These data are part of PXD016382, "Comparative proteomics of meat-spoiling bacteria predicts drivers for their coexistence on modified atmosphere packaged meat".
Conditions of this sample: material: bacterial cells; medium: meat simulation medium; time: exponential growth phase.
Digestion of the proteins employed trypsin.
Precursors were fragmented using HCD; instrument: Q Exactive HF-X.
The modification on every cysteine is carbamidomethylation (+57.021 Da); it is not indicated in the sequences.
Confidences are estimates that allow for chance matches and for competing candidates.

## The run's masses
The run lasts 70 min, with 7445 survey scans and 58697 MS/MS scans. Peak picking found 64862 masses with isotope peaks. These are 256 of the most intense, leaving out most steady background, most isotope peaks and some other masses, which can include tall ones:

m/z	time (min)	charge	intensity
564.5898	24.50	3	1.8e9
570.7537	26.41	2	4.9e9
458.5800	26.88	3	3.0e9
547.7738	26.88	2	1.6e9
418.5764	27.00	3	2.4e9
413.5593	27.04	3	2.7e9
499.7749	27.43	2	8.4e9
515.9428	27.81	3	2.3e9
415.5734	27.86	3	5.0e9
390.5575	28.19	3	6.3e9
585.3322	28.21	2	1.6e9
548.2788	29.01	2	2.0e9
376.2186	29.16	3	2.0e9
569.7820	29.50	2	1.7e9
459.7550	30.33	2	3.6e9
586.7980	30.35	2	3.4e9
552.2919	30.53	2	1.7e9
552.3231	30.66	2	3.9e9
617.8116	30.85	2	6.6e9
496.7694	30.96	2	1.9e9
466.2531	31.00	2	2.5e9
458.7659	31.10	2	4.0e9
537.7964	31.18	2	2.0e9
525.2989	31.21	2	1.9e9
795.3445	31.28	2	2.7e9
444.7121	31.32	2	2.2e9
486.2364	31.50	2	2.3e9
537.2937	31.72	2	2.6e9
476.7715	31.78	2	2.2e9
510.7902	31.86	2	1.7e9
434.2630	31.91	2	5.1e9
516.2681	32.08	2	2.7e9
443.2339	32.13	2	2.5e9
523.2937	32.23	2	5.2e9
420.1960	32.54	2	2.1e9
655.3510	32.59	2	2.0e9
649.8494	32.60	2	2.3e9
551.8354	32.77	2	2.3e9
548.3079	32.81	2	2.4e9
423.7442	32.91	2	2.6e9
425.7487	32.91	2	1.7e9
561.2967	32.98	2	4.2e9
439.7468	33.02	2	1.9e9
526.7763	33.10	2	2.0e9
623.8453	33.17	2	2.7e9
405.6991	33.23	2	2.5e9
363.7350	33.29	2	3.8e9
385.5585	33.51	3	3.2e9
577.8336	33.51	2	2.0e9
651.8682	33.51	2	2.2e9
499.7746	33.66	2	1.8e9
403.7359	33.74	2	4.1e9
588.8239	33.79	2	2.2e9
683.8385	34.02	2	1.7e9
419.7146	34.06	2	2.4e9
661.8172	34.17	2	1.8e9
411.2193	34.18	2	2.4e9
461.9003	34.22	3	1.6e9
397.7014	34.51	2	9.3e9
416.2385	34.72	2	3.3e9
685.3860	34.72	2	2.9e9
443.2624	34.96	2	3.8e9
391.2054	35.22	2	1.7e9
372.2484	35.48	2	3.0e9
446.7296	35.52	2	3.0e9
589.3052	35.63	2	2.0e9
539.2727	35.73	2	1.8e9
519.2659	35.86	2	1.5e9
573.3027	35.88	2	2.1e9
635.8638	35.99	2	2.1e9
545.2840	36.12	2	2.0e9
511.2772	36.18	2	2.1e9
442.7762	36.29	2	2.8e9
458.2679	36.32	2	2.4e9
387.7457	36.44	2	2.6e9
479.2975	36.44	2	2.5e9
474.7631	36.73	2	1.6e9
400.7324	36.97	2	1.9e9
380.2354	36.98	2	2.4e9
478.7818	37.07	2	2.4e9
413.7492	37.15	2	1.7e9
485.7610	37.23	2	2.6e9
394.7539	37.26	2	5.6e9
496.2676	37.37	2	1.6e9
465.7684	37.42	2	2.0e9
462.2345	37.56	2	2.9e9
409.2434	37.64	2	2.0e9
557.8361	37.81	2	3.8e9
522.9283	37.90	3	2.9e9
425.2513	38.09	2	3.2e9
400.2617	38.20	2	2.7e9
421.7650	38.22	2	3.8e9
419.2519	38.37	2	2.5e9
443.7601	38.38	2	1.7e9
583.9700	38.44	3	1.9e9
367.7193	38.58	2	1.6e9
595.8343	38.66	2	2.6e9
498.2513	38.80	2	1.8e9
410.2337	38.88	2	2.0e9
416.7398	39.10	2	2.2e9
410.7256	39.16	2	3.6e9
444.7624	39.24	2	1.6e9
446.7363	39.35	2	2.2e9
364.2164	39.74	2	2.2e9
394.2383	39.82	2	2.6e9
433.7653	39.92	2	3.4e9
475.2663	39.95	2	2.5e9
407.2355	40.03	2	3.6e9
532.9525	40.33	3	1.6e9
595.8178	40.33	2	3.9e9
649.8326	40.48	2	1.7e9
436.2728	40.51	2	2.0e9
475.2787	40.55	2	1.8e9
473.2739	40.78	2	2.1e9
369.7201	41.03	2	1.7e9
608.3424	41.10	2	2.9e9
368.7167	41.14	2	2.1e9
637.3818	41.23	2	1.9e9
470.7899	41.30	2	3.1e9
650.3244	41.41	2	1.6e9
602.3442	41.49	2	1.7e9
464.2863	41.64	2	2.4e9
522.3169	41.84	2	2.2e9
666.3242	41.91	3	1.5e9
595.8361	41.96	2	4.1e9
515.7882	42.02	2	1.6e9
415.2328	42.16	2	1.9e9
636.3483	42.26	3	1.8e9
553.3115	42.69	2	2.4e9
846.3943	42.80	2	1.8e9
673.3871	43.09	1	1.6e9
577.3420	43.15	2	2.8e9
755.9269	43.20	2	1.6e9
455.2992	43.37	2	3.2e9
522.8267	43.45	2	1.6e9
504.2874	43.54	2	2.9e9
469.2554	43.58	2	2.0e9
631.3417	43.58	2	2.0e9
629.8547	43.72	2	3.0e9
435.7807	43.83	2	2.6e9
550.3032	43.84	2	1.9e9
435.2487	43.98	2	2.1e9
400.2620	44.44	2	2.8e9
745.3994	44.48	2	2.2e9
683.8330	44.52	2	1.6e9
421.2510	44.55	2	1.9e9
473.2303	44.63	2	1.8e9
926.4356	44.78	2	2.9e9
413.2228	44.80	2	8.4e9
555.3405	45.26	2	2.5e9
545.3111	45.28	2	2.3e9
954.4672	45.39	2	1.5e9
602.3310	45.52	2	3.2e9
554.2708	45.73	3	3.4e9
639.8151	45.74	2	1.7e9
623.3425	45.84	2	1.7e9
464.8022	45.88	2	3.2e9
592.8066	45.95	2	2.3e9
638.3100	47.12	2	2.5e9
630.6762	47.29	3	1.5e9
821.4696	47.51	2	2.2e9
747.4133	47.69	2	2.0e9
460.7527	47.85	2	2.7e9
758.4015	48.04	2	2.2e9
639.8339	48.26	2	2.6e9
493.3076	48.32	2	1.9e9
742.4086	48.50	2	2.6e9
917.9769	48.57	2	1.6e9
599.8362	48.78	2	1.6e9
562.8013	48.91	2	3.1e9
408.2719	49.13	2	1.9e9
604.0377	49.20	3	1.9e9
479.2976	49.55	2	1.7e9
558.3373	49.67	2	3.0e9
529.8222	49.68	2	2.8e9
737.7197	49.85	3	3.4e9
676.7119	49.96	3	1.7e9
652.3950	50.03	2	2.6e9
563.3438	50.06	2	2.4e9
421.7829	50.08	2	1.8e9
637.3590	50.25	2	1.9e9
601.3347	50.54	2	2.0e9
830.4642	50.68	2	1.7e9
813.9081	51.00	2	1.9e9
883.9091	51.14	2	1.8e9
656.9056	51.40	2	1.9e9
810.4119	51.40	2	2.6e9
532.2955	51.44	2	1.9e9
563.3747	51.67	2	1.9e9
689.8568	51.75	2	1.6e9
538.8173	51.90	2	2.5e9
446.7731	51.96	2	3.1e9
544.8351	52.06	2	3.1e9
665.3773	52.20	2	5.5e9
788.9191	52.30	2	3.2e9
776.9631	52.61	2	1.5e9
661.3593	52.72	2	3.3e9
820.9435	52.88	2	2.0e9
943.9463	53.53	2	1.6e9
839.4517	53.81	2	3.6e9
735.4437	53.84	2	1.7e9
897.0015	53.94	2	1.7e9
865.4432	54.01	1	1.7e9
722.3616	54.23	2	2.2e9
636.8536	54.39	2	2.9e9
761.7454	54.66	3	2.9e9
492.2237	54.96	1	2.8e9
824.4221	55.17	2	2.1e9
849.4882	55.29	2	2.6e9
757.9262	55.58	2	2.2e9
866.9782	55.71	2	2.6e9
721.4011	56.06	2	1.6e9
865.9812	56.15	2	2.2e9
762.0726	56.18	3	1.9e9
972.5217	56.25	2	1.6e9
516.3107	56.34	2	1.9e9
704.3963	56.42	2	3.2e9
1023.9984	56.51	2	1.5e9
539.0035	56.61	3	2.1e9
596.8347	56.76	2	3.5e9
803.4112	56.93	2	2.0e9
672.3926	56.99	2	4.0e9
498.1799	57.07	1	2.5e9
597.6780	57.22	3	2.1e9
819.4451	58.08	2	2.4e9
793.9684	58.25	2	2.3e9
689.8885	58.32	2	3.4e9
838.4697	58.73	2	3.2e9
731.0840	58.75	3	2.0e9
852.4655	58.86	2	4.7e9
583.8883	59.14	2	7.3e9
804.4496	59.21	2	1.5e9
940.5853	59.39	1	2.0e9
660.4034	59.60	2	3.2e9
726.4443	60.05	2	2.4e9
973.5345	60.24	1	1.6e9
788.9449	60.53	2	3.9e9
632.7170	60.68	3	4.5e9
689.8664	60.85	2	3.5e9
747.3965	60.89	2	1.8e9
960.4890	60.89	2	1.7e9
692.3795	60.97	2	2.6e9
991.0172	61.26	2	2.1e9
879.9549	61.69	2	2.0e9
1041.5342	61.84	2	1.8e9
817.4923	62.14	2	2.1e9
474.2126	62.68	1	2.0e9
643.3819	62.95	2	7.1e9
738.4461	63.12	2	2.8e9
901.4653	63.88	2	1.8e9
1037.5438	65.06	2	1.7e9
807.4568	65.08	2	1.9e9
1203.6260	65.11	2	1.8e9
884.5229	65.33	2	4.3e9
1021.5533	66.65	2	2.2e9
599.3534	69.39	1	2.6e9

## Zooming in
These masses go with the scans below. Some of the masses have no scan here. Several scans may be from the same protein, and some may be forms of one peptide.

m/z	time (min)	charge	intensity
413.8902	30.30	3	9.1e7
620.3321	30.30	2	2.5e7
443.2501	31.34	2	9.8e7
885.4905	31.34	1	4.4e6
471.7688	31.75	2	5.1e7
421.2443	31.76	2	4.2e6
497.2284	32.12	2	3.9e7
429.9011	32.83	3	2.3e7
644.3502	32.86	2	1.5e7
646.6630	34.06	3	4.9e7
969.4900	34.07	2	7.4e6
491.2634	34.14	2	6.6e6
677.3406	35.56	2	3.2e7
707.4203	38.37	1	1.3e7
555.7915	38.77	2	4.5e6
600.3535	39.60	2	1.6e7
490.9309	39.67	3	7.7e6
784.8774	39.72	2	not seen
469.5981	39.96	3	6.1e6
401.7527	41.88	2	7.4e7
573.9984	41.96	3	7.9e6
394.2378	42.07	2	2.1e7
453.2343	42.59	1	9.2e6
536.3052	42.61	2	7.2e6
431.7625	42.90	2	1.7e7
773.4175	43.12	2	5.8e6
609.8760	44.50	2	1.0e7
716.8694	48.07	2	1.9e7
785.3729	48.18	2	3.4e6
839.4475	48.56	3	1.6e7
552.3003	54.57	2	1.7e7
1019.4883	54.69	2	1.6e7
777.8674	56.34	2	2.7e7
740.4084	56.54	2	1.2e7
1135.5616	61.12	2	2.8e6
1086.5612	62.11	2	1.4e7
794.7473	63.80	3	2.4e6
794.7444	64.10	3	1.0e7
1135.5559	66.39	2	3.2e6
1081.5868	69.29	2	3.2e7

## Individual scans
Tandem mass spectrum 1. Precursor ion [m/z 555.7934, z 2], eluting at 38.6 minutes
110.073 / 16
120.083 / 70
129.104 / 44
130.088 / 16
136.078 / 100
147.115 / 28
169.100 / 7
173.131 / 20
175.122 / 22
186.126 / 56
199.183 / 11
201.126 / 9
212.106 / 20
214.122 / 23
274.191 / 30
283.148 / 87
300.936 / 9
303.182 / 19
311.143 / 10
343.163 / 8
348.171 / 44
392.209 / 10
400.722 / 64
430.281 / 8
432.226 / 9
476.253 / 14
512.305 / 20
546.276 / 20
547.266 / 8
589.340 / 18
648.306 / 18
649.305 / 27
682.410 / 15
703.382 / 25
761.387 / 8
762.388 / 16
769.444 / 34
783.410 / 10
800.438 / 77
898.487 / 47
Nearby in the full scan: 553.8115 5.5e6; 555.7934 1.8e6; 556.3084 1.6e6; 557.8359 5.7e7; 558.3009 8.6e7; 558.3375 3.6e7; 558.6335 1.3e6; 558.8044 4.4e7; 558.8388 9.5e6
Hits:
  FYPNLNNTK (99%)
Assigned peaks: 136.078 Y immonium; 283.148 a2; 800.438 y7; 120.083 F immonium; 400.722 y7++; 129.104 y1-H2O; 147.115 y1; 703.382 y6; 212.106 int. PN; 589.340 y5; 130.088 y1-NH3; 476.253 y4; 783.410 y7-NH3; 392.209 y7-NH3++; 311.143 b2

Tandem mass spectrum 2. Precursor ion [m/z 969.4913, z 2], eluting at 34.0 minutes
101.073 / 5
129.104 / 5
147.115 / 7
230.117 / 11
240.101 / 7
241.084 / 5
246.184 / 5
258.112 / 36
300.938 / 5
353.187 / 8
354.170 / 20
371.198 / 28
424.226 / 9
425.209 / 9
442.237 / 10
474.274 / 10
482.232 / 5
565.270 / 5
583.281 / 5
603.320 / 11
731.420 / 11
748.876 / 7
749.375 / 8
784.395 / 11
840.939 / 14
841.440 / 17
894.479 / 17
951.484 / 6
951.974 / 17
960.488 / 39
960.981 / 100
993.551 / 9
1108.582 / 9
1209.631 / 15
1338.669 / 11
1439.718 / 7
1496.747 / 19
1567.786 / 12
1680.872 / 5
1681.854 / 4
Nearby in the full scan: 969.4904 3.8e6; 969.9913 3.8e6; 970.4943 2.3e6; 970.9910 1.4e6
Hits:
  QELAGTETDVYKENNVK (99%)
Assigned peaks: 960.981 precursor-NH3++; 960.488 precursor-H2O++; 258.112 b2; 371.198 b3; 354.170 b3-NH3; 1496.747 y13; 841.440 y15++ isotope; 894.479 y7; 1209.631 y10; 840.939 y15++; 1567.786 y14; 230.117 a2; 603.320 y5; 1338.669 y11; 784.395 y14++; 731.420 y6; 474.274 y4; 442.237 b4; 993.551 y8; 424.226 b4-H2O; 425.209 b4-NH3; 1108.582 y9; 749.375 y13++ isotope; 353.187 b3-H2O; 147.115 y1; 240.101 b2-H2O; 748.876 y13++; 1439.718 y12; 101.073 a1; 482.232 b5-NH3; 1680.872 y15; 129.104 y1-H2O; 583.281 b6-NH3; 241.084 b2-NH3; 246.184 y2

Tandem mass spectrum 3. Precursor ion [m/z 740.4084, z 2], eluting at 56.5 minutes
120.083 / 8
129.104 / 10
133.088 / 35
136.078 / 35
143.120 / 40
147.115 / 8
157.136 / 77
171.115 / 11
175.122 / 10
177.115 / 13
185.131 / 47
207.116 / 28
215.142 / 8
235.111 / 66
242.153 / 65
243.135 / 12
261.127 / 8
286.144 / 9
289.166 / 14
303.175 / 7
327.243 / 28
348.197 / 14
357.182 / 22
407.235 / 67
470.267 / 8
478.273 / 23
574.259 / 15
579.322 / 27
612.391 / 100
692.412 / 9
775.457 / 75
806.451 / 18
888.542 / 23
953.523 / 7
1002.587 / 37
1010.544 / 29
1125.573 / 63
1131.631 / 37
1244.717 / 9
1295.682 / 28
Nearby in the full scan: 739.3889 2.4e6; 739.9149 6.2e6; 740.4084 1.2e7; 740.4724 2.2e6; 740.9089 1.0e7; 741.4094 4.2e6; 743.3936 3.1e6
Hits:
  ALGIDGFNITAPYK (99%)
Assigned peaks: 157.136 a2; 407.235 y3; 242.153 b3; 1125.573 y10; 185.131 b2; 143.120 int. LG-CO; 136.078 Y immonium; 1010.544 y9; 1295.682 y12; 579.322 y5; 478.273 y4; 806.451 y7; 171.115 int. LG; 129.104 y1-H2O; 286.144 int. GID; 692.412 y6; 147.115 y1; 120.083 F immonium; 261.127 int. PY; 470.267 b5; 215.142 int. IT; 953.523 y8

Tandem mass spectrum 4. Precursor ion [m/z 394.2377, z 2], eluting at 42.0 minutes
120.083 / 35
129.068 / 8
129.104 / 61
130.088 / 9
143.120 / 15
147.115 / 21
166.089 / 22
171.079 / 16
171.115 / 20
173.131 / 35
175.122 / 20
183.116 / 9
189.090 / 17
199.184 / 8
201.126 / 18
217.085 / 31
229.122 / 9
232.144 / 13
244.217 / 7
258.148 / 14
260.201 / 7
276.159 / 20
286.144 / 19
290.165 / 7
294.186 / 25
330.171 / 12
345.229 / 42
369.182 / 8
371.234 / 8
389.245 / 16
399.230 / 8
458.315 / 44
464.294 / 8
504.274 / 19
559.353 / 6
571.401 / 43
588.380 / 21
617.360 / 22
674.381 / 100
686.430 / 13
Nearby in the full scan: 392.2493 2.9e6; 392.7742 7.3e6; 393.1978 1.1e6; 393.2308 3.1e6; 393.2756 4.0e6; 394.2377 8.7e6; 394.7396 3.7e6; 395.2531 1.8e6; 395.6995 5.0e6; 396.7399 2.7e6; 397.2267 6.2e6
Hits:
  LGLDIEK (98%)
Assigned peaks: 674.381 y6; 129.104 y1-H2O; 617.360 y5; 147.115 y1; 171.115 b2; 276.159 y2; 504.274 y4; 286.144 int. GLD; 389.245 y3; 143.120 a2; 258.148 y2-H2O; 130.088 y1-NH3; 399.230 b4; 371.234 y3-H2O
Probably mixed in: TDLLIGR (2+, m/z 394.24): 175.122 y1; 217.085 b2; 232.144 y2; 330.171 b3; 345.229 y3; 458.315 y4; 571.401 y5; 686.430 y6

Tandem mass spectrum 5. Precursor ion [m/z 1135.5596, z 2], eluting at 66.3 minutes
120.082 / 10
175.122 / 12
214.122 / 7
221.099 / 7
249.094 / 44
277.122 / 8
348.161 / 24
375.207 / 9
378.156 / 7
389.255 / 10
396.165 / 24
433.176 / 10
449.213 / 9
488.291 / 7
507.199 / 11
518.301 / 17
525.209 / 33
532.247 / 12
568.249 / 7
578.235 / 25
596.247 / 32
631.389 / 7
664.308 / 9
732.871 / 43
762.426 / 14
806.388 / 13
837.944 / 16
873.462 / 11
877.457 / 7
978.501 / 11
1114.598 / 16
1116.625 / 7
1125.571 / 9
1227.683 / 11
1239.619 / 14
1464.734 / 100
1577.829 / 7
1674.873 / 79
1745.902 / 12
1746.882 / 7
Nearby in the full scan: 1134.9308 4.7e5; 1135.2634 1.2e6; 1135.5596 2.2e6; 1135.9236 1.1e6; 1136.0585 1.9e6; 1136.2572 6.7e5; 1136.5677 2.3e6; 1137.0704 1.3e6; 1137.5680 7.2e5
Hits:
  M(+15.99)TFEAPLPQNFTDMIETLR (99%)
Assigned peaks: 1464.734 y12; 1674.873 y14; 249.094 b2; 732.871 y12++; 525.209 b4; 596.247 b5; 578.235 b5-H2O; 396.165 b3; 348.161 int. FEA; 518.301 y4; 837.944 y14++; 1239.619 y10; 762.426 y6; 806.388 b7; 532.247 b5-CH4SO; 1745.902 y15; 175.122 y1; 507.199 b4-H2O; 873.462 y15++; 978.501 y8; 120.082 F immonium; 389.255 y3; 449.213 int. TFEA; 1125.571 y9; 277.122 int. FE; 568.249 a5; 877.457 y7; 378.156 b3-H2O; 221.099 a2; 1577.829 y13; 631.389 y5

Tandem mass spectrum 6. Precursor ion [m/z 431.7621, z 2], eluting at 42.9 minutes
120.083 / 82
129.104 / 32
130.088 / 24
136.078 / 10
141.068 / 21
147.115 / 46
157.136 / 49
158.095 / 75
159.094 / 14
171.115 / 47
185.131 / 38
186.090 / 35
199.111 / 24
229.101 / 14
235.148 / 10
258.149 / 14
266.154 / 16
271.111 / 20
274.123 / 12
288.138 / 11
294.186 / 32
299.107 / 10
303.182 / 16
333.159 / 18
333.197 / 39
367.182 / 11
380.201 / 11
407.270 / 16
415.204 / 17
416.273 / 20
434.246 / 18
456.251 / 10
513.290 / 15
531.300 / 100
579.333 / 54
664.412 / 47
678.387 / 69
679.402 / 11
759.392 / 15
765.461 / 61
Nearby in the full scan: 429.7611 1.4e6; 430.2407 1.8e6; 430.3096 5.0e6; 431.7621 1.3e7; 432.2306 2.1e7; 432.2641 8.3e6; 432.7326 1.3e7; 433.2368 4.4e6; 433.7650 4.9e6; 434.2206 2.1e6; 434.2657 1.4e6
Hits:
  PTSGILFK (99%)
Assigned peaks: 120.083 F immonium; 765.461 y7; 664.412 y6; 171.115 a2; 147.115 y1; 294.186 y2; 129.104 y1-H2O; 199.111 b2; 130.088 y1-NH3; 407.270 y3; 258.149 a3; 456.251 b5

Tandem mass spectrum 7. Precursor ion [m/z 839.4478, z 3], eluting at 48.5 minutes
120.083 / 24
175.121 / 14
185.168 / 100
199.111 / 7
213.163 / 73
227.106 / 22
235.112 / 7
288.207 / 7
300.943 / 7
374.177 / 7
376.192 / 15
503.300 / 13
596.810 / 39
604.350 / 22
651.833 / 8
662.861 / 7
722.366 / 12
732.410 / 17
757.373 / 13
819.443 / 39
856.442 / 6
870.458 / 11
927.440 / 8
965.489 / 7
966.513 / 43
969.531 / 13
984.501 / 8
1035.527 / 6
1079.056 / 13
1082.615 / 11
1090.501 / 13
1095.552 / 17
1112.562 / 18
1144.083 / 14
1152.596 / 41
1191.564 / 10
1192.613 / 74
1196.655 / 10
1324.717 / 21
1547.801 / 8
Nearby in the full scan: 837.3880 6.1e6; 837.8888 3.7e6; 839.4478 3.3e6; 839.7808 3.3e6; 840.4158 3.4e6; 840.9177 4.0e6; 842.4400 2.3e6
Hits:
  IVFSGQSHILNQPEFSQTSQIR (99%)
Assigned peaks: 185.168 a2; 1192.613 y10; 213.163 b2; 966.513 y8; 1152.596 y20++; 819.443 y7; 596.810 y10++; 120.083 F immonium; 227.106 int. PE; 604.350 y5; 1324.717 b12; 1095.552 y9; 732.410 y6; 1144.083 y20-NH3++; 175.121 y1; 1079.056 y19++; 503.300 y4; 969.531 b9; 1082.615 b10; 1196.655 b11; 651.833 y11-H2O++; 1547.801 y13; 199.111 int. PE-CO; 662.861 b12++; 288.207 y2; 374.177 int. PEF; 235.112 int. FS; 856.442 b8; 1035.527 y18++

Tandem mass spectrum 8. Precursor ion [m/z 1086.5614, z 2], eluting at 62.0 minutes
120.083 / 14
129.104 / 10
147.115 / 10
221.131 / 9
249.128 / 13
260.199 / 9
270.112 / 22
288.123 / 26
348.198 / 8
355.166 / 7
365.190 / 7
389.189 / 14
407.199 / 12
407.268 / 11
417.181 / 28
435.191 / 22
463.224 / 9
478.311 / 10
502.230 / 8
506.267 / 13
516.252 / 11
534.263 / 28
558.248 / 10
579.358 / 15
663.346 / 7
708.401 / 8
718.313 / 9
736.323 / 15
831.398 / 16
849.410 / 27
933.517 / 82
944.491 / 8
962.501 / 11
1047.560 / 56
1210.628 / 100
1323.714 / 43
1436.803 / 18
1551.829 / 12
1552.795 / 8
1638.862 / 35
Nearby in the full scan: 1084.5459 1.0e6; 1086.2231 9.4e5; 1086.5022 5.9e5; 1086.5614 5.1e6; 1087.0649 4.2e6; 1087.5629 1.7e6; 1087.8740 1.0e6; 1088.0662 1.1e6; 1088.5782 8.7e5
Hits:
  ADTFVSDLIYNPQETAFLK (99%)
Assigned peaks: 1210.628 y10; 933.517 y8; 1047.560 y9; 1323.714 y11; 1638.862 y14; 534.263 b5; 417.181 b4-H2O; 849.410 b8; 288.123 b3; 270.112 b3-H2O; 435.191 b4; 1436.803 y12; 831.398 b8-H2O; 736.323 b7; 579.358 y5; 120.083 F immonium; 249.128 int. TF; 506.267 a5; 1551.829 y13; 407.199 a4; 516.252 b5-H2O; 962.501 b9; 407.268 y3; 147.115 y1; 478.311 y4; 129.104 y1-H2O; 718.313 b7-H2O; 260.199 y2; 221.131 int. TF-CO; 463.224 int. DTFV; 348.198 int. TFV; 708.401 y6; 944.491 b9-H2O; 355.166 int. PQE

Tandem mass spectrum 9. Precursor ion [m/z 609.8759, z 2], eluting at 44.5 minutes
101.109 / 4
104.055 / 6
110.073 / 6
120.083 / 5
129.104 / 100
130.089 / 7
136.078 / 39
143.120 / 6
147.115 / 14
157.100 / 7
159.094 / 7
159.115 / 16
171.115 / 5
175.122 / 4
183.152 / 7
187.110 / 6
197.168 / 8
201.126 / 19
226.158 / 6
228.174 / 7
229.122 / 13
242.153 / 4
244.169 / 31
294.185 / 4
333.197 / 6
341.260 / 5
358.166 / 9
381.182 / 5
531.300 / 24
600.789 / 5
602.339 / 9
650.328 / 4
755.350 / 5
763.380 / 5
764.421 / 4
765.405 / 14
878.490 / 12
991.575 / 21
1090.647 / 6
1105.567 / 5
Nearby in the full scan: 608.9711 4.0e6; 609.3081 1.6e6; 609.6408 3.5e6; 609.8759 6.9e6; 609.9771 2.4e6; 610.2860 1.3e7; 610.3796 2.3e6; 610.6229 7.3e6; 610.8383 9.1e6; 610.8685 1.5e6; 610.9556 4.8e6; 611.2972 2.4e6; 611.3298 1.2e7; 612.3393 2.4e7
Hits:
  KVILYAPTWK (99%)
Assigned peaks: 129.104 y1-H2O; 136.078 Y immonium; 531.300 y4; 991.575 y8; 765.405 y6; 147.115 y1; 878.490 y7; 602.339 y5; 159.094 W immonium; 228.174 b2; 130.089 y1-NH3; 1090.647 y9; 333.197 y2; 341.260 b3; 101.109 a1

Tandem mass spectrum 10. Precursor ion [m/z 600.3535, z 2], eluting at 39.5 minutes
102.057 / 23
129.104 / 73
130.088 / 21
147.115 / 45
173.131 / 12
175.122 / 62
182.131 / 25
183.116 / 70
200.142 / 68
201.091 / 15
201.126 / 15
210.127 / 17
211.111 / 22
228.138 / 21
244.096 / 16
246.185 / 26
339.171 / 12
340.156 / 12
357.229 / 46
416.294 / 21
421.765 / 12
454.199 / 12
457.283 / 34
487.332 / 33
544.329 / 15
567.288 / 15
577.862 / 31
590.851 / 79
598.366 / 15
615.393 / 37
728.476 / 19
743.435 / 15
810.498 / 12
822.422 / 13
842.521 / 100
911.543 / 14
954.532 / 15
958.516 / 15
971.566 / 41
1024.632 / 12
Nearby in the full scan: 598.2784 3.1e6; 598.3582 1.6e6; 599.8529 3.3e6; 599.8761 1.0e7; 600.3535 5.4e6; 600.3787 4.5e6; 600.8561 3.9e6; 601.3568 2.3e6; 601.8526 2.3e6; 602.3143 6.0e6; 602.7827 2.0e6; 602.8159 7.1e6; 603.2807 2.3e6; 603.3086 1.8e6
Hits:
  QVENIQAGLVK with an M+1 precursor (90%)
Assigned peaks: 842.521 y8; 590.851 precursor-H2O++; 129.104 y1-H2O; 200.142 a2; 147.115 y1; 971.566 y9; 615.393 y6; 487.332 y5; 246.185 y2; 102.057 E immonium; 211.111 b2-NH3; 228.138 b2; 416.294 y4; 130.088 y1-NH3; 728.476 y7; 210.127 b2-H2O; 244.096 int. EN; 954.532 y9-NH3; 598.366 y6-NH3; 567.288 b5-NH3; 822.422 b8-H2O; 339.171 b3-H2O; 340.156 b3-NH3; 454.199 b4-NH3; 421.765 y8++

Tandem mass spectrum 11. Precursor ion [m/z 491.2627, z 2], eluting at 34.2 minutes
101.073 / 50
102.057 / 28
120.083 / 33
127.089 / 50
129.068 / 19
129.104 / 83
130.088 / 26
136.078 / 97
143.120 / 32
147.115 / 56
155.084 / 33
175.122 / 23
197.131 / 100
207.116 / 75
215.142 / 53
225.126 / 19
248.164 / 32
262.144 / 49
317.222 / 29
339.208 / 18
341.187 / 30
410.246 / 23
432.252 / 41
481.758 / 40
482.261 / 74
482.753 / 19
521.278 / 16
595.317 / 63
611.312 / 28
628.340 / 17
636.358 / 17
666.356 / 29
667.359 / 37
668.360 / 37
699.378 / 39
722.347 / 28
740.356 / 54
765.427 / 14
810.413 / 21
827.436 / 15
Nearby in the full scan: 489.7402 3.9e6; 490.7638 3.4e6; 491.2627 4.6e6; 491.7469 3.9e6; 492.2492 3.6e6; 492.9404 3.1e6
Hits:
  QIYMGIEK (90%)
Assigned peaks: 136.078 Y immonium; 482.261 precursor-H2O++; 147.115 y1; 740.356 y6; 101.073 a1; 722.347 y6-H2O; 130.088 y1-NH3; 225.126 b2-NH3; 482.753 precursor-NH3++

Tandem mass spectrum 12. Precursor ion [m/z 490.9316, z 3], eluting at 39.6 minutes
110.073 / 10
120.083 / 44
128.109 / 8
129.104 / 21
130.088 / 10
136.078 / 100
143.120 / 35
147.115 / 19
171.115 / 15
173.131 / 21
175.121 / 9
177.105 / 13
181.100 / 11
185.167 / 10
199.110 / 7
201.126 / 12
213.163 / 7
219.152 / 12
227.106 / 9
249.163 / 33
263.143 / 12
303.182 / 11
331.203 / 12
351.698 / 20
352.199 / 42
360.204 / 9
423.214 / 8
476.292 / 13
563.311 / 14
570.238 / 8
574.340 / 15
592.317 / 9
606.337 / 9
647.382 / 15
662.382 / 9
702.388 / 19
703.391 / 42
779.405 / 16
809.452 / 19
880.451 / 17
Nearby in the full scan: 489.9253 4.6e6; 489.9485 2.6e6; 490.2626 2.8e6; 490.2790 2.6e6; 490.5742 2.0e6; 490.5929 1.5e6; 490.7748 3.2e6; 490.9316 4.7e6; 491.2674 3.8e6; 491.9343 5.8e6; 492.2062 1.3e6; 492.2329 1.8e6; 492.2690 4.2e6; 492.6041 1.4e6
Hits:
  YQSAFNLSADKVK (60%)
Assigned peaks: 136.078 Y immonium; 120.083 F immonium; 147.115 y1; 647.382 y6; 130.088 y1-NH3

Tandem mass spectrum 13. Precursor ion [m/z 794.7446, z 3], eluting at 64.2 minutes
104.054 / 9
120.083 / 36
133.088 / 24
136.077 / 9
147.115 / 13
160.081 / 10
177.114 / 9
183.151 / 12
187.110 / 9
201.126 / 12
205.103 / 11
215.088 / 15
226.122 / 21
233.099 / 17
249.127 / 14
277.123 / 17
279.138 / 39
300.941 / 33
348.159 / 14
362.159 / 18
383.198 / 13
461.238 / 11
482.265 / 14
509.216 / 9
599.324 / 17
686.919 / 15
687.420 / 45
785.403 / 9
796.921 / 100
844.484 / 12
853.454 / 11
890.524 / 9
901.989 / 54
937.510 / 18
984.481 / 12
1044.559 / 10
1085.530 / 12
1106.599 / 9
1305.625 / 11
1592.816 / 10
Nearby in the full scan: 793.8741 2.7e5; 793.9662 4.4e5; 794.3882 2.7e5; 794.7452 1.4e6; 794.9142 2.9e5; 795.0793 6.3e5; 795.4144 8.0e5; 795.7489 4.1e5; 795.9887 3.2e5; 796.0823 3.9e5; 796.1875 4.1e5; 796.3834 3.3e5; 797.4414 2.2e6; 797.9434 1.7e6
Hits:
  MTFEAPLPQNFTDMIETLRK (90%)
Assigned peaks: 796.921 y13++; 901.989 y15++; 120.083 F immonium; 226.122 int. PQ; 362.159 b3-H2O; 937.510 y16++; 277.123 int. FE; 233.099 b2; 215.088 b2-H2O; 348.159 int. FEA; 249.127 int. TF; 147.115 y1; 205.103 a2; 853.454 y14++; 1592.816 y13; 104.054 M immonium; 890.524 y7; 1106.599 y9; 509.216 b4

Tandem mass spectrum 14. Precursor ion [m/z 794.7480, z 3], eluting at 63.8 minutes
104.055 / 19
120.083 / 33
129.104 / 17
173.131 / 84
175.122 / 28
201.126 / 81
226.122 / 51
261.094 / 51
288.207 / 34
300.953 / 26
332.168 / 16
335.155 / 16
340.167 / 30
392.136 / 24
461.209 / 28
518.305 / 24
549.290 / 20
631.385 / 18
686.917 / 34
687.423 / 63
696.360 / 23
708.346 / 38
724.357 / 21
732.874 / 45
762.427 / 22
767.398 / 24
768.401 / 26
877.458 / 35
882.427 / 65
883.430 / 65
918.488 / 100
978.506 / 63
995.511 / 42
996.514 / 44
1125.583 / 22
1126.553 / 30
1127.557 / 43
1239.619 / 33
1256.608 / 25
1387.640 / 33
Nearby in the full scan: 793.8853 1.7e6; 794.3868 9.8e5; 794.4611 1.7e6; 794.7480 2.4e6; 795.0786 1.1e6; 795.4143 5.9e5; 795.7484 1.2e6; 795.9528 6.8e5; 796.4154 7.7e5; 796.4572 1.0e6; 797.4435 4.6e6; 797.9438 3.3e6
Relative to scan 5, this peptide measures about 112.12 Da heavier. Shared peaks include scan 5's y4, y5, y6, y7, y8, y9, y10 and y12++. Shifted by that mass: scan 5's b7 to 918.488 (b8 here).
Hits:
  KMTFEAPLPQNFTDMIETLR (99%)
Assigned peaks: 918.488 b8; 978.506 y8; 732.874 y12++; 1127.557 y19++; 708.346 b6; 877.458 y7; 288.207 y2; 1239.619 y10; 120.083 F immonium; 340.167 int. PQN; 461.209 int. TDMI; 175.122 y1; 518.305 y4; 1125.583 y9; 762.427 y6; 724.357 y12-NH3++; 104.055 M immonium; 631.385 y5

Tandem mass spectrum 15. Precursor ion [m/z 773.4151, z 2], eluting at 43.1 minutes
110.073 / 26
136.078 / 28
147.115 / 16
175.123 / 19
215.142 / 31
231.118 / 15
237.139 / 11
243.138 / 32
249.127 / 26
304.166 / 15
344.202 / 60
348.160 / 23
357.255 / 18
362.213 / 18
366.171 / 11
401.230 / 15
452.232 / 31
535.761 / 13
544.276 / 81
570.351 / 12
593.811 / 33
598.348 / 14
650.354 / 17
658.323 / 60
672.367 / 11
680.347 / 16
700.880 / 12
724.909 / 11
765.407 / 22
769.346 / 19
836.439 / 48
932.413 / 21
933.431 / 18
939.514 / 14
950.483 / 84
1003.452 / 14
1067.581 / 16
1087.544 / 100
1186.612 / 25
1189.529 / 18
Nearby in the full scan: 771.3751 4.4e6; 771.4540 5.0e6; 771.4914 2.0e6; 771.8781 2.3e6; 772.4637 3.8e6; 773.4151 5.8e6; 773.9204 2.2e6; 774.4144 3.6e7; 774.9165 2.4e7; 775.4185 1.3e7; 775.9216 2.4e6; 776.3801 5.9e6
Hits:
  TTYLQTWHGTPLK (99%)
Assigned peaks: 136.078 Y immonium; 110.073 H immonium; 348.160 b3-H2O; 357.255 y3; 147.115 y1; 1067.581 y9; 939.514 y8; 535.761 b9-H2O++; 366.171 b3; 672.367 y11++
Probably mixed in: FTIVHNGVIDNYR (2+, m/z 774.41): 249.127 b2; 362.213 b3; 452.232 y3; 680.347 y5; 836.439 y7; 950.483 y8; 1087.544 y9; 1186.612 y10

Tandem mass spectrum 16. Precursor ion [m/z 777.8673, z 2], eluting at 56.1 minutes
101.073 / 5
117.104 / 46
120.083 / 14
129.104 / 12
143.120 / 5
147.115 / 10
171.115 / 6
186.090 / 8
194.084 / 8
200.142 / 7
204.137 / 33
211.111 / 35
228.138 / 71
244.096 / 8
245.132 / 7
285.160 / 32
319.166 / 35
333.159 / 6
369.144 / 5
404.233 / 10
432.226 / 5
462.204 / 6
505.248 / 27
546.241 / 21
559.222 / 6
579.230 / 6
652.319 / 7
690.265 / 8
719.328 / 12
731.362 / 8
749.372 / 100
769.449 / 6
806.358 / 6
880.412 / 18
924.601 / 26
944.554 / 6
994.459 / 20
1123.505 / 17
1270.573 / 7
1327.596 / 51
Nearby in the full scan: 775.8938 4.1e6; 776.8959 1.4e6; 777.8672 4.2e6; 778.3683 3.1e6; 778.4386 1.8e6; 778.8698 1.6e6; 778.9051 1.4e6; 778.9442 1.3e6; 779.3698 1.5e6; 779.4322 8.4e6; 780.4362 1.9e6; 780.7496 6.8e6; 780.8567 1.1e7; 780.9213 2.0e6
Hits:
  VQGFENMPFWN(+0.98)GK (99%)
Assigned peaks: 749.372 y6; 228.138 b2; 1327.596 y11; 211.111 b2-NH3; 319.166 y3; 204.137 y2; 285.160 b3; 505.248 y4; 546.241 int. PFWN(+0.98); 994.459 y8; 880.412 y7; 1123.505 y9; 120.083 F immonium; 719.328 y12-H2O++; 129.104 y1-H2O; 404.233 a4; 147.115 y1; 186.090 int. QG; 244.096 int. EN; 200.142 a2; 652.319 y5; 1270.573 y10; 245.132 int. PF; 333.159 int. QGF; 806.358 b7; 462.204 int. QGFE; 432.226 b4; 101.073 Q immonium

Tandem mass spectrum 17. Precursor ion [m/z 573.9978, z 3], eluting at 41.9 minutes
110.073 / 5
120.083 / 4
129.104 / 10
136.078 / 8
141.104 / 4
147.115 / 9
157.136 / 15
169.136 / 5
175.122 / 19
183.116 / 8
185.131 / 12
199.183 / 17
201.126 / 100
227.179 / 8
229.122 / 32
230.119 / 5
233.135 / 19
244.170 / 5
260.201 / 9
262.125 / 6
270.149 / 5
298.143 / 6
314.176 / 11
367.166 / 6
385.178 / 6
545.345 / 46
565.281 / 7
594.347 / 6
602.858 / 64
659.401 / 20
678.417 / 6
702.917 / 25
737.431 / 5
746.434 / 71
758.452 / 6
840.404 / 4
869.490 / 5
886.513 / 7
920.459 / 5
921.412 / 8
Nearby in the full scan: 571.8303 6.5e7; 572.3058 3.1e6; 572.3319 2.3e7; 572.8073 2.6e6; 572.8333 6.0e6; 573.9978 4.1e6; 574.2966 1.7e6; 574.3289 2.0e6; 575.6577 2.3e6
Hits:
  DLSSIN(+0.98)GVVRPGIVHR (90%)
Assigned peaks: 201.126 a2; 746.434 y14++; 602.858 y11++; 545.345 y10++; 229.122 b2; 702.917 y13++; 659.401 y12++; 175.122 y1; 298.143 b3-H2O; 385.178 b4-H2O; 678.417 y6; 594.347 y11-NH3++; 737.431 y14-H2O++; 110.073 H immonium

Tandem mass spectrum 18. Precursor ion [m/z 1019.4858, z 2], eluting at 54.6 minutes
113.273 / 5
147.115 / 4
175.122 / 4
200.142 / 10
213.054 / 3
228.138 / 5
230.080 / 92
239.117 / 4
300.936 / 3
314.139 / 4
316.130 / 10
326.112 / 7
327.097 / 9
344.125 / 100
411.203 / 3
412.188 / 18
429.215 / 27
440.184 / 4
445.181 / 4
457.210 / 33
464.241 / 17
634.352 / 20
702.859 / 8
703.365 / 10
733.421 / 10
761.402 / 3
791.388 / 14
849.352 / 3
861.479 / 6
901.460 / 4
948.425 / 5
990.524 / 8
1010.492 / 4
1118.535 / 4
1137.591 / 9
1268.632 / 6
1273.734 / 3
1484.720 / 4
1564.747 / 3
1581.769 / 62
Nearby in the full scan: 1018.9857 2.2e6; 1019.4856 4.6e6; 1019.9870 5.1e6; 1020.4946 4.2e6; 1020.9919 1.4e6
Hits:
  NDNIPSEMFEQVGISTEK (99%)
Assigned peaks: 344.125 b3; 230.080 b2; 1581.769 y14; 457.210 b4; 429.215 a4; 634.352 y6; 464.241 y4; 791.388 y14++; 733.421 y7; 200.142 int. NI-CO; 316.130 a3; 327.097 b3-NH3; 1137.591 y10; 990.524 y9; 326.112 b3-H2O; 861.479 y8; 1268.632 y11; 228.138 int. NI; 147.115 y1; 1010.492 precursor-H2O++; 1484.720 y13; 314.139 int. PSE; 445.181 int. PSEM; 440.184 b4-NH3; 1564.747 y14-NH3; 213.054 b2-NH3

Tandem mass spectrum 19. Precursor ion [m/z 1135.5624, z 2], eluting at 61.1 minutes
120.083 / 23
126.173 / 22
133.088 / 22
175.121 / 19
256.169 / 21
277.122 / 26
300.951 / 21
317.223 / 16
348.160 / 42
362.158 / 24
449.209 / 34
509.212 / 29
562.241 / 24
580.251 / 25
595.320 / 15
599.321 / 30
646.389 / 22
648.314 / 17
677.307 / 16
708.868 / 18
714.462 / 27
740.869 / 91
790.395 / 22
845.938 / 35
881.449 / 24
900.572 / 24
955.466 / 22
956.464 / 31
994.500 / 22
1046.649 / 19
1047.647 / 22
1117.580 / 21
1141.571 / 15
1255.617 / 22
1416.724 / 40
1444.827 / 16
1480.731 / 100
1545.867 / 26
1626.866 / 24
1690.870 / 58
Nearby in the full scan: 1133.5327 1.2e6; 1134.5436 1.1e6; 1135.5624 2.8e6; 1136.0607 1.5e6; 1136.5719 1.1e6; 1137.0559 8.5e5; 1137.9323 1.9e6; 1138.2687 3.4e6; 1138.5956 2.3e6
Against scan 13, this peptide measures about 112.10 Da lighter. Recurring here: that scan's b4. Moved by the same mass, divided by the ion's charge: that scan's y9 to 994.500 (y8 here), y13 to 1480.731 (y12 here), y13++ to 740.869 (y12++ here), y15++ to 845.938 (y14++ here).
Hits:
  MTFEAPLPQNFTDM(+15.99)IETLR (90%)
Assigned peaks: 1480.731 y12; 740.869 y12++; 1690.870 y14; 348.160 int. FEA; 1416.724 y12-CH4SO; 845.938 y14++; 449.209 int. TFEA; 509.212 b4; 277.122 int. FE; 580.251 b5; 1626.866 y14-CH4SO; 362.158 b3-H2O; 562.241 b5-H2O; 120.083 F immonium; 790.395 b7; 994.500 y8; 1255.617 y10; 175.121 y1; 708.868 y12-CH4SO++; 677.307 b6; 1141.571 y9

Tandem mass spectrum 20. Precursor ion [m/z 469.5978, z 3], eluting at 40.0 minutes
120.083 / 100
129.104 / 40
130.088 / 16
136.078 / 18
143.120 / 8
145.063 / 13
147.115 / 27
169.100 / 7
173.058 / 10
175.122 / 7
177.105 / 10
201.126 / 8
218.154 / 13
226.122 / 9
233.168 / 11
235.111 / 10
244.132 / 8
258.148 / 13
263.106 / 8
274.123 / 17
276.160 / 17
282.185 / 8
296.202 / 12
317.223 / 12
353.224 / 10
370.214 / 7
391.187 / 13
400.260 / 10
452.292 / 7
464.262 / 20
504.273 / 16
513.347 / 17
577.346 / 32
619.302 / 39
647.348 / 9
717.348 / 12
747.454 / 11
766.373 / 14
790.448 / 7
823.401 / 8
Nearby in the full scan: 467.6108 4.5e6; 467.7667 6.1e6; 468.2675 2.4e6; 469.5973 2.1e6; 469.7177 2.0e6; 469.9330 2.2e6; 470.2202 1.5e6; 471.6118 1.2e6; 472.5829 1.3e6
Hits:
  IDKDTSGLLM(+15.99)VAK (99%)
Assigned peaks: 129.104 y1-H2O; 577.346 y5; 147.115 y1; 464.262 y4; 513.347 y5-CH4SO; 130.088 y1-NH3; 218.154 y2; 258.148 int. SGL; 317.223 y3; 717.348 b7; 747.454 y7; 400.260 y4-CH4SO; 647.348 y12++; 201.126 a2

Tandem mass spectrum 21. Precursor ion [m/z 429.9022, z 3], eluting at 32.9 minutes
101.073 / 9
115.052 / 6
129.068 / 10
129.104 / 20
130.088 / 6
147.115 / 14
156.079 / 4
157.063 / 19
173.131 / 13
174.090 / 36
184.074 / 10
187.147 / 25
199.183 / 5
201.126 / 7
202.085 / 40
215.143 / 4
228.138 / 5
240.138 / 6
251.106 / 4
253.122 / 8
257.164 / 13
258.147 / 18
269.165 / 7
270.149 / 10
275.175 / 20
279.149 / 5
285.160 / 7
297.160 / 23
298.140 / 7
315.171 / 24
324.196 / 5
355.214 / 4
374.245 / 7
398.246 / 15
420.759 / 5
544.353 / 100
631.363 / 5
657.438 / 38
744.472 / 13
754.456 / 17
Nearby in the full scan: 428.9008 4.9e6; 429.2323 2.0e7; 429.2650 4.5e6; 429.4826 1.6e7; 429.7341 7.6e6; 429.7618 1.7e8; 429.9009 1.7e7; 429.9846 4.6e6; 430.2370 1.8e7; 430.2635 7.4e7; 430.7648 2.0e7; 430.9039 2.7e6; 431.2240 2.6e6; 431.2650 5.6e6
Hits:
  TLAGEGQYLHAK (90%)
Assigned peaks: 187.147 a2; 147.115 y1; 201.126 y2-NH3; 130.088 y1-NH3; 631.363 y5; 355.214 y3; 215.143 b2

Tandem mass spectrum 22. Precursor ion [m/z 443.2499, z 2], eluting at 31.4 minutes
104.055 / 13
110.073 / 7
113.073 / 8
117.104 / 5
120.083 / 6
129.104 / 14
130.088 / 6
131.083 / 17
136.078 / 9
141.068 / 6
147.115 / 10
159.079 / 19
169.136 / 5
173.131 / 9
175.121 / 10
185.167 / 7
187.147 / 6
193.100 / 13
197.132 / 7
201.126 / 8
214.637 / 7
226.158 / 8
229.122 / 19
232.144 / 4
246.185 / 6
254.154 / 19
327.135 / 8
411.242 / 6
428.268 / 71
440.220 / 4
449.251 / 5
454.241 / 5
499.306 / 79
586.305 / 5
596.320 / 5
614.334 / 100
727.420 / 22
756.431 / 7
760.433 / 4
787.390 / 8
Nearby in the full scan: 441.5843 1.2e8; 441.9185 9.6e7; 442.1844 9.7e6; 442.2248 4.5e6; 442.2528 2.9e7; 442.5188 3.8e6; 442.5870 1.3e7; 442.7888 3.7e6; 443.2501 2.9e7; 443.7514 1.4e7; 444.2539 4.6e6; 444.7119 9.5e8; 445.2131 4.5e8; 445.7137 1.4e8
Hits:
  GTIDAPVGR (99%)
Assigned peaks: 614.334 y6; 499.306 y5; 428.268 y4; 727.420 y7; 254.154 b3-H2O; 159.079 b2; 229.122 int. ID; 131.083 a2; 175.121 y1; 201.126 int. ID-CO; 197.132 int. PV; 214.637 y4++; 141.068 b2-H2O; 411.242 y4-NH3; 596.320 y6-H2O; 169.136 int. PV-CO; 232.144 y2; 440.220 b5-H2O

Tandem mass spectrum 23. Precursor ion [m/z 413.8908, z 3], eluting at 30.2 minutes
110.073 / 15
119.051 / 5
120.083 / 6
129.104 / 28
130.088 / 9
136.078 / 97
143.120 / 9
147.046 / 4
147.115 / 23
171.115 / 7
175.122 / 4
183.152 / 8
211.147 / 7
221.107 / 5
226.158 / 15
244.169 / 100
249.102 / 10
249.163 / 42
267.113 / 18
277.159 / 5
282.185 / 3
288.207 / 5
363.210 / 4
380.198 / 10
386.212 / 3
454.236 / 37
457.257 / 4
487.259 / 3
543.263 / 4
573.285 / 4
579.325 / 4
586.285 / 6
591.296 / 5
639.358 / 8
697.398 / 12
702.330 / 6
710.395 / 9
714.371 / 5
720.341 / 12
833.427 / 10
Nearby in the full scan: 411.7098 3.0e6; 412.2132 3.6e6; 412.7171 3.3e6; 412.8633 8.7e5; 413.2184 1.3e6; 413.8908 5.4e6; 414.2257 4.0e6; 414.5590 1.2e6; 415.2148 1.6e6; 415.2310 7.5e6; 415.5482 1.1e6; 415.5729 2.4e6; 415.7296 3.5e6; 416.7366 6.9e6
Hits:
  YIEHPLAGDPK (99%)
Assigned peaks: 244.169 y2; 136.078 Y immonium; 249.163 a2; 454.236 int. PLAGD; 129.104 y1-H2O; 147.115 y1; 267.113 int. EH; 226.158 y2-H2O; 110.073 H immonium; 697.398 y7; 249.102 int. EH-H2O; 380.198 int. IEH; 130.088 y1-NH3; 183.152 int. PL-CO; 211.147 int. PL; 277.159 b2; 543.263 b4; 487.259 y5; 282.185 int. PLA

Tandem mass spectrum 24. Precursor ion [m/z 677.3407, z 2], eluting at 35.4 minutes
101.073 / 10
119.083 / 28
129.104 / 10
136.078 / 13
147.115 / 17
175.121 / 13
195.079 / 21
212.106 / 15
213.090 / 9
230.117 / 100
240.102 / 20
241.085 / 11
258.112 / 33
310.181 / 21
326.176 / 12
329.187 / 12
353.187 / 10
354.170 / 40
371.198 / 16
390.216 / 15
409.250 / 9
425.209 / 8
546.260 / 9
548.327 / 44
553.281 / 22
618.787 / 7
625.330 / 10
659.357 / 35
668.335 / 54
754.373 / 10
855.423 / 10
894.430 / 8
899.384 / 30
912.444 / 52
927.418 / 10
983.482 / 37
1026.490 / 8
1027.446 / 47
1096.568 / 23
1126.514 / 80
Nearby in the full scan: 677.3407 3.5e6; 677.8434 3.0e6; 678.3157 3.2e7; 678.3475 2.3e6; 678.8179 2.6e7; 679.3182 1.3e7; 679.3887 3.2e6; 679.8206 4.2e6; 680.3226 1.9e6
Relative to scan 2, this peptide measures about 584.30 Da lighter. Shared peaks include that scan's b2, b3 and y1. Shifted by that mass: that scan's y7 to 310.181 (y2 here), y8 to 409.250 (y3 here), y10 to 625.330 (y5 here), y11 to 754.373 (y6 here), y12 to 855.423 (y7 here).
Hits:
  QELAGTETDVYK (99%)
Assigned peaks: 230.117 a2; 668.335 precursor-H2O++; 912.444 y8; 354.170 b3-NH3; 983.482 y9; 258.112 b2; 1096.568 y10; 310.181 y2; 240.102 b2-H2O; 147.115 y1; 371.198 b3; 136.078 Y immonium; 241.085 b2-NH3; 754.373 y6; 927.418 b9-H2O; 129.104 y1-H2O; 101.073 a1; 353.187 b3-H2O; 625.330 y5; 855.423 y7; 409.250 y3; 425.209 b4-NH3; 894.430 y8-H2O; 1026.490 b10-H2O

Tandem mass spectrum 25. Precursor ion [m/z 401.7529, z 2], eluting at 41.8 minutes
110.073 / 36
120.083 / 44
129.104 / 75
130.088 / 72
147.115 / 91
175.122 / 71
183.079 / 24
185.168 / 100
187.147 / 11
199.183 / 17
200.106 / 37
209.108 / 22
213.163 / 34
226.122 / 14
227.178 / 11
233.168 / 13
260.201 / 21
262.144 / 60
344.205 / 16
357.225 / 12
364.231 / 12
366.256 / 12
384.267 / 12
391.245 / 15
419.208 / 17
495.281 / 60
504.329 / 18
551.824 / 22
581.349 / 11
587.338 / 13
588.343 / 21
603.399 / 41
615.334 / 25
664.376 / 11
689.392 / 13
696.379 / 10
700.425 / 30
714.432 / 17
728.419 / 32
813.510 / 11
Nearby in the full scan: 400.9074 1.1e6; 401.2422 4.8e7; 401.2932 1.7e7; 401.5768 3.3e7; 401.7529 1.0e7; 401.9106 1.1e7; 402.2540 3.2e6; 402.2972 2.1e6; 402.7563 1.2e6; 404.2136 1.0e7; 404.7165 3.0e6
Hits:
  AQVLMLK (99%)
Assigned peaks: 147.115 y1; 129.104 y1-H2O; 130.088 y1-NH3; 603.399 y5; 200.106 b2; 183.079 b2-NH3; 260.201 y2; 504.329 y4; 714.432 y6-NH3; 344.205 int. VLM; 391.245 y3

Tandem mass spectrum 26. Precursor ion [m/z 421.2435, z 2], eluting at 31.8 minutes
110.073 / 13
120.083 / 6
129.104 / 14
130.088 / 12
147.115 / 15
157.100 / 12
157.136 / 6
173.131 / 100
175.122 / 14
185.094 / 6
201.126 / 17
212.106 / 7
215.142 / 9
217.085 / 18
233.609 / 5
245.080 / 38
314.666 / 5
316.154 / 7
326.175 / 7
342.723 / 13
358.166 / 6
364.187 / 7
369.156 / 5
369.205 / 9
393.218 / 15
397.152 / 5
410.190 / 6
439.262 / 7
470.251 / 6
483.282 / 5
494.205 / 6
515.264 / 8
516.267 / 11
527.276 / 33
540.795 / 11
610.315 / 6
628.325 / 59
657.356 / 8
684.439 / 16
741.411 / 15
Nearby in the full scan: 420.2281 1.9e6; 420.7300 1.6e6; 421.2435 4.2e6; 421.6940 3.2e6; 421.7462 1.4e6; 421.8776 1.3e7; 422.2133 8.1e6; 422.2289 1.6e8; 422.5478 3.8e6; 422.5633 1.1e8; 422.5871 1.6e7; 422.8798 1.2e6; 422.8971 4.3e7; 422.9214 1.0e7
Hits: unassigned

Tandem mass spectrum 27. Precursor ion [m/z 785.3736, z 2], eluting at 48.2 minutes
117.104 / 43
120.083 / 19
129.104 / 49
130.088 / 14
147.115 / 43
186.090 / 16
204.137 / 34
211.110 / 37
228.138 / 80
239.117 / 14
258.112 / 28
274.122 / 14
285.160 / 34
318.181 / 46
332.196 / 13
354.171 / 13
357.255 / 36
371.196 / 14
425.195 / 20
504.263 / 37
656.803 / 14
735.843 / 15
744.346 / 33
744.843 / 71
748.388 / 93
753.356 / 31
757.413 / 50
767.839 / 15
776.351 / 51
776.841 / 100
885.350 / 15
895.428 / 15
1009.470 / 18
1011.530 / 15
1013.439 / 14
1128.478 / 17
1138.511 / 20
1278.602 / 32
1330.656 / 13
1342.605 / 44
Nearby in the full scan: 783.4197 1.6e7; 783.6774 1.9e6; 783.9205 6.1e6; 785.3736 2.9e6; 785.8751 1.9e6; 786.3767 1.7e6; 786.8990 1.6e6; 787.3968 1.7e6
Against scan 16, this peptide measures about 15.01 Da heavier. The peaks in common include that scan's b2, b3, y1 and y2. Shifted by that mass: that scan's y7 to 895.428, y8 to 1009.470, y9 to 1138.511, y11 to 1342.605.
Hits:
  VQGFENM(+15.99)PFWNGK (99%)
Assigned peaks: 748.388 y6; 228.138 b2; 129.104 y1-H2O; 318.181 y3; 1342.605 y11; 147.115 y1; 211.110 b2-NH3; 504.263 y4; 285.160 b3; 204.137 y2; 1278.602 y11-CH4SO; 1138.511 y9; 120.083 F immonium; 1009.470 y8; 186.090 int. QG; 735.843 y12++; 895.428 y7; 130.088 y1-NH3

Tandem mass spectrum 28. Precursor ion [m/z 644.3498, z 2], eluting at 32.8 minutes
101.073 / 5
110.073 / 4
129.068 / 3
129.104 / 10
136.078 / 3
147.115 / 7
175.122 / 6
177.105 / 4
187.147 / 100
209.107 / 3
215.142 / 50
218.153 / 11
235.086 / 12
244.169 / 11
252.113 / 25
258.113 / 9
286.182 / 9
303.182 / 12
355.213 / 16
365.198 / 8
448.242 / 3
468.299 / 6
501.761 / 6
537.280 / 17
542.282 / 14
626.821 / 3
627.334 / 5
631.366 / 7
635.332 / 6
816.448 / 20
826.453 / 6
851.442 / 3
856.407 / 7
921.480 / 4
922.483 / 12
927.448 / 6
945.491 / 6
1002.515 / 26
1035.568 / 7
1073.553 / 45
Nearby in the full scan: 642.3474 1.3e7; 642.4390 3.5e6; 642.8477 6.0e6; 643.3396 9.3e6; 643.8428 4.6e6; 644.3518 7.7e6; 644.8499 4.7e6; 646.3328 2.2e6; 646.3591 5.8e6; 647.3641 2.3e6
Same neutral mass as scan 21, at another charge and at about the same time. Recurring here: scan 21's b2, y1, y3 and y5.
Hits:
  TLAGEGQYLHAK (99%)
Assigned peaks: 187.147 a2; 215.142 b2; 1073.553 y10; 1002.515 y9; 816.448 y7; 537.280 y10++; 355.213 y3; 542.282 int. QYLH; 218.153 y2; 129.104 y1-H2O; 286.182 b3; 258.113 int. AGE; 631.366 y5; 147.115 y1; 945.491 y8; 501.761 y9++; 468.299 y4; 101.073 Q immonium; 110.073 H immonium; 209.107 int. HA; 129.068 int. AG; 136.078 Y immonium

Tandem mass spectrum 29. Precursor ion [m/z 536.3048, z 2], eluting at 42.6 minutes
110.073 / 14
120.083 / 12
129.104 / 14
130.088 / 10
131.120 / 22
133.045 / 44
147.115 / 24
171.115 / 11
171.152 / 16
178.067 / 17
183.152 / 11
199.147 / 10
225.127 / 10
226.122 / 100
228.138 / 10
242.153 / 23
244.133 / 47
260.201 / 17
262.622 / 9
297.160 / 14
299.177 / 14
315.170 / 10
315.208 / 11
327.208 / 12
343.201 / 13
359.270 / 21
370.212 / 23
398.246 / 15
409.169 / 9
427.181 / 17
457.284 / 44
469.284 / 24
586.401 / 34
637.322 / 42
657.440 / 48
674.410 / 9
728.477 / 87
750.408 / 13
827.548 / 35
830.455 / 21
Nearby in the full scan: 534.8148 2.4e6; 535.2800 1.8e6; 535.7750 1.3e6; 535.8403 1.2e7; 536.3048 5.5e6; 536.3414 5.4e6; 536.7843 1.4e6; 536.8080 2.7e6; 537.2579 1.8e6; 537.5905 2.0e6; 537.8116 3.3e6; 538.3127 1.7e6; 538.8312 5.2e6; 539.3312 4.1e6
Hits:
  LQELMPNVK (90%)
Assigned peaks: 457.284 y4; 147.115 y1; 242.153 b2; 830.455 y7; 343.201 a3; 225.127 b2-NH3; 130.088 y1-NH3

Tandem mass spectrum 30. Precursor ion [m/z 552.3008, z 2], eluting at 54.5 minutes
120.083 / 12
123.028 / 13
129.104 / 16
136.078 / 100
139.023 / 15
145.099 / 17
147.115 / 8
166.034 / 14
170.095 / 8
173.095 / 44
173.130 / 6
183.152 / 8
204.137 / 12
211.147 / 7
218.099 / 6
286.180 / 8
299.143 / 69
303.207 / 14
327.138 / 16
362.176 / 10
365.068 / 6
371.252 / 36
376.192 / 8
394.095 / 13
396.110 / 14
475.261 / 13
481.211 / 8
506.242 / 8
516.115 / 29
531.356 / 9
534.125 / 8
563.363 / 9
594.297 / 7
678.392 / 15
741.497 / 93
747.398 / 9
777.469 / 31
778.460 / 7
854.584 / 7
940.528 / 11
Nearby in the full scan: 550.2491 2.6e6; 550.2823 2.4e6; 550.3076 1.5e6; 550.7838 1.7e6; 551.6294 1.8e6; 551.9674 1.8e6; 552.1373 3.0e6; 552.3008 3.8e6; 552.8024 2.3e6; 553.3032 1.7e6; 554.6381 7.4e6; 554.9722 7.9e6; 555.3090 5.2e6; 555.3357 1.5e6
Hits:
  YYVDFLVGK (99%)
Assigned peaks: 136.078 Y immonium; 299.143 a2; 777.469 y7; 129.104 y1-H2O; 327.138 b2; 678.392 y6; 303.207 y3; 475.261 int. VDFL; 204.137 y2; 120.083 F immonium; 940.528 y8; 362.176 int. VDF; 563.363 y5; 376.192 int. DFL; 147.115 y1; 286.180 y3-NH3

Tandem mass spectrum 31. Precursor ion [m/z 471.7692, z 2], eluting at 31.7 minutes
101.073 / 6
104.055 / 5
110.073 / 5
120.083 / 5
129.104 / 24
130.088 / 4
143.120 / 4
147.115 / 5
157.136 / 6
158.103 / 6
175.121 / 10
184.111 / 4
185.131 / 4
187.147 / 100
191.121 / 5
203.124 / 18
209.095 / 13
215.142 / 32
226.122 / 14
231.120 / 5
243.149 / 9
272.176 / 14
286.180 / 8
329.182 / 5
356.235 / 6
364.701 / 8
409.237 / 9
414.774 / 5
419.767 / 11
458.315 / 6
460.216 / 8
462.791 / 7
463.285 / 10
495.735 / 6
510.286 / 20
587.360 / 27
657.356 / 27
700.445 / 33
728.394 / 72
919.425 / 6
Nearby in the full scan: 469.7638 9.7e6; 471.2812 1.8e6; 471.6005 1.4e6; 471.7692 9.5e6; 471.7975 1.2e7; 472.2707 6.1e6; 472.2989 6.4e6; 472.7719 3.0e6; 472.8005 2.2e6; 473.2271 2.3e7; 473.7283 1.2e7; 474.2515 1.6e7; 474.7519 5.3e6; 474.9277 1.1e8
Hits:
  TLAFTHPR (99%)
Assigned peaks: 187.147 a2; 728.394 y6; 215.142 b2; 657.356 y5; 510.286 y4; 272.176 y2; 175.121 y1; 409.237 y3; 286.180 b3; 364.701 y6++; 157.136 int. LA-CO; 110.073 H immonium; 329.182 y5++; 120.083 F immonium; 185.131 int. LA

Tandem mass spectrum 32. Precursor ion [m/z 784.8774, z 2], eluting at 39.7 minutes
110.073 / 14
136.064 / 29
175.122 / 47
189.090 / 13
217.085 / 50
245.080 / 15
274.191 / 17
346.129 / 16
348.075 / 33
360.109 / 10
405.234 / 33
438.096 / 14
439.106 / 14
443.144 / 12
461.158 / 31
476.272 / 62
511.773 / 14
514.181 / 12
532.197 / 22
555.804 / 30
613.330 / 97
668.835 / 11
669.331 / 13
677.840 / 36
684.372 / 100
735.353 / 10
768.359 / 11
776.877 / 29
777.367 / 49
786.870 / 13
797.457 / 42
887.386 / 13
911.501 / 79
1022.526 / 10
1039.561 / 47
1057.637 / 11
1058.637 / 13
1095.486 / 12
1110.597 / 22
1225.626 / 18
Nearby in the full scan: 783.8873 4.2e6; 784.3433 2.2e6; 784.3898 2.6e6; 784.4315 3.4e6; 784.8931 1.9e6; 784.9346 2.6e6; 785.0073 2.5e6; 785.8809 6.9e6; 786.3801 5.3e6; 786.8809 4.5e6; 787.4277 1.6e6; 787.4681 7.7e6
Hits: no peptide assigned

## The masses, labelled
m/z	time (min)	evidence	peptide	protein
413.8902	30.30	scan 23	YIEHPLAGDPK	rluD
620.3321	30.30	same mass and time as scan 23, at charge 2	YIEHPLAGDPK	rluD
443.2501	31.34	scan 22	GTIDAPVGR	rluD
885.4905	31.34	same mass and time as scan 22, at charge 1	GTIDAPVGR	rluD
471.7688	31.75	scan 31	TLAFTHPR	rluD
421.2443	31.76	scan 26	unassigned	-
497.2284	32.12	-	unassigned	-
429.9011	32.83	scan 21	TLAGEGQYLHAK	rluD
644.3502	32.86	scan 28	TLAGEGQYLHAK	rluD
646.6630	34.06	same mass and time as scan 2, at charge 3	QELAGTETDVYKENNVK	oppC
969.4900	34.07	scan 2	QELAGTETDVYKENNVK	oppC
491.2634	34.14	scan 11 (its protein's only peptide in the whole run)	QIYMGIEK	LacI family DNA-binding transcriptional regulator (A0ABS7V310) (rests on one peptide)
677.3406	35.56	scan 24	QELAGTETDVYK	oppC
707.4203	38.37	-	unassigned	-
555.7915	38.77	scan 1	FYPNLNNTK	Spermidine/putrescine ABC transporter substrate-binding protein (A0A1D2LED4)
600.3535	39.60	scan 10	QVENIQAGLVK with an M+1 precursor	-
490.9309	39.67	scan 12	YQSAFNLSADKVK (uncertain)	CDP-glycerol glycerophosphotransferase family protein (A0A1D2KKA5), if the peptide is right
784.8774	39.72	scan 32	unassigned	-
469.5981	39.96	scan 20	IDKDTSGLLM(+15.99)VAK	rluD
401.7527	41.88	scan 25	AQVLMLK	oppC
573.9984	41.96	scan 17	DLSSIN(+0.98)GVVRPGIVHR	rluD
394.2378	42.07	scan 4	LGLDIEK	CDP-glycerol glycerophosphotransferase family protein (A0A1D2KKA5)
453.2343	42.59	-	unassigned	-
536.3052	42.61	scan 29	LQELMPNVK	Spermidine/putrescine ABC transporter substrate-binding protein (A0A1D2LED4)
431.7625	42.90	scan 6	PTSGILFK	oppC
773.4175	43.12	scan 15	TTYLQTWHGTPLK	CDP-glycerol glycerophosphotransferase family protein (A0A1D2KKA5)
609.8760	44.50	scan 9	KVILYAPTWK	CDP-glycerol glycerophosphotransferase family protein (A0A1D2KKA5)
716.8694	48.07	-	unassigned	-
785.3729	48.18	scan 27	VQGFENM(+15.99)PFWNGK	oppC
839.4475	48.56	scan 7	IVFSGQSHILNQPEFSQTSQIR	hrcA
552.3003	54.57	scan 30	YYVDFLVGK	hrcA
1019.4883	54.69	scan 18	NDNIPSEMFEQVGISTEK	oppC
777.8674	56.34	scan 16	VQGFENMPFWN(+0.98)GK	oppC
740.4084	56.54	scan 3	ALGIDGFNITAPYK	aroE
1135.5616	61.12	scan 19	MTFEAPLPQNFTDM(+15.99)IETLR	rluD
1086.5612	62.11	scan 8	ADTFVSDLIYNPQETAFLK	aroE
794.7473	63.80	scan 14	KMTFEAPLPQNFTDMIETLR	rluD
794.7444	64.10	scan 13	MTFEAPLPQNFTDMIETLRK	rluD
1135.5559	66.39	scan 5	M(+15.99)TFEAPLPQNFTDMIETLR	rluD
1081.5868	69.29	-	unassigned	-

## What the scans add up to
- Scans 1 and 29: 2 peptides of Spermidine/putrescine ABC transporter substrate-binding protein (CNY62_08515, A0A1D2LED4). These scans cover residues 206-214 and 321-329 of its 357 residues.
- Scans 2, 6, 16, 18, 24, 25 and 27: 6 peptides of ABC transporter permease (oppC, A0A1D2KNP5). These scans cover residues 6-23, 87-116, 222-228 and 242-249 of its 340 residues.
- Scans 3 and 8: 2 peptides of Shikimate dehydrogenase (NADP(+)) (aroE, A0A1D2LAQ0). These scans cover residues 53-66 and 208-226 of its 273 residues.
- Scans 4, 9 and 15: 3 peptides of CDP-glycerol glycerophosphotransferase family protein (CNY62_04720, A0A1D2KKA5). These scans cover residues 107-119, 121-127 and 207-216 of its 384 residues. Scan 12 may belong here too.
- Scans 5, 13, 14, 17, 19, 20, 21, 22, 23, 28 and 31: 9 peptides of Pseudouridine synthase (rluD, A0A1D2LDF9). These scans cover residues 121-149, 183-191, 242-252, 258-277 and 281-301 of its 310 residues.
- Scans 7 and 30: 2 peptides of Heat-inducible transcription repressor HrcA (hrcA, A0A1D2JWR9). These scans cover residues 73-81 and 231-252 of its 348 residues.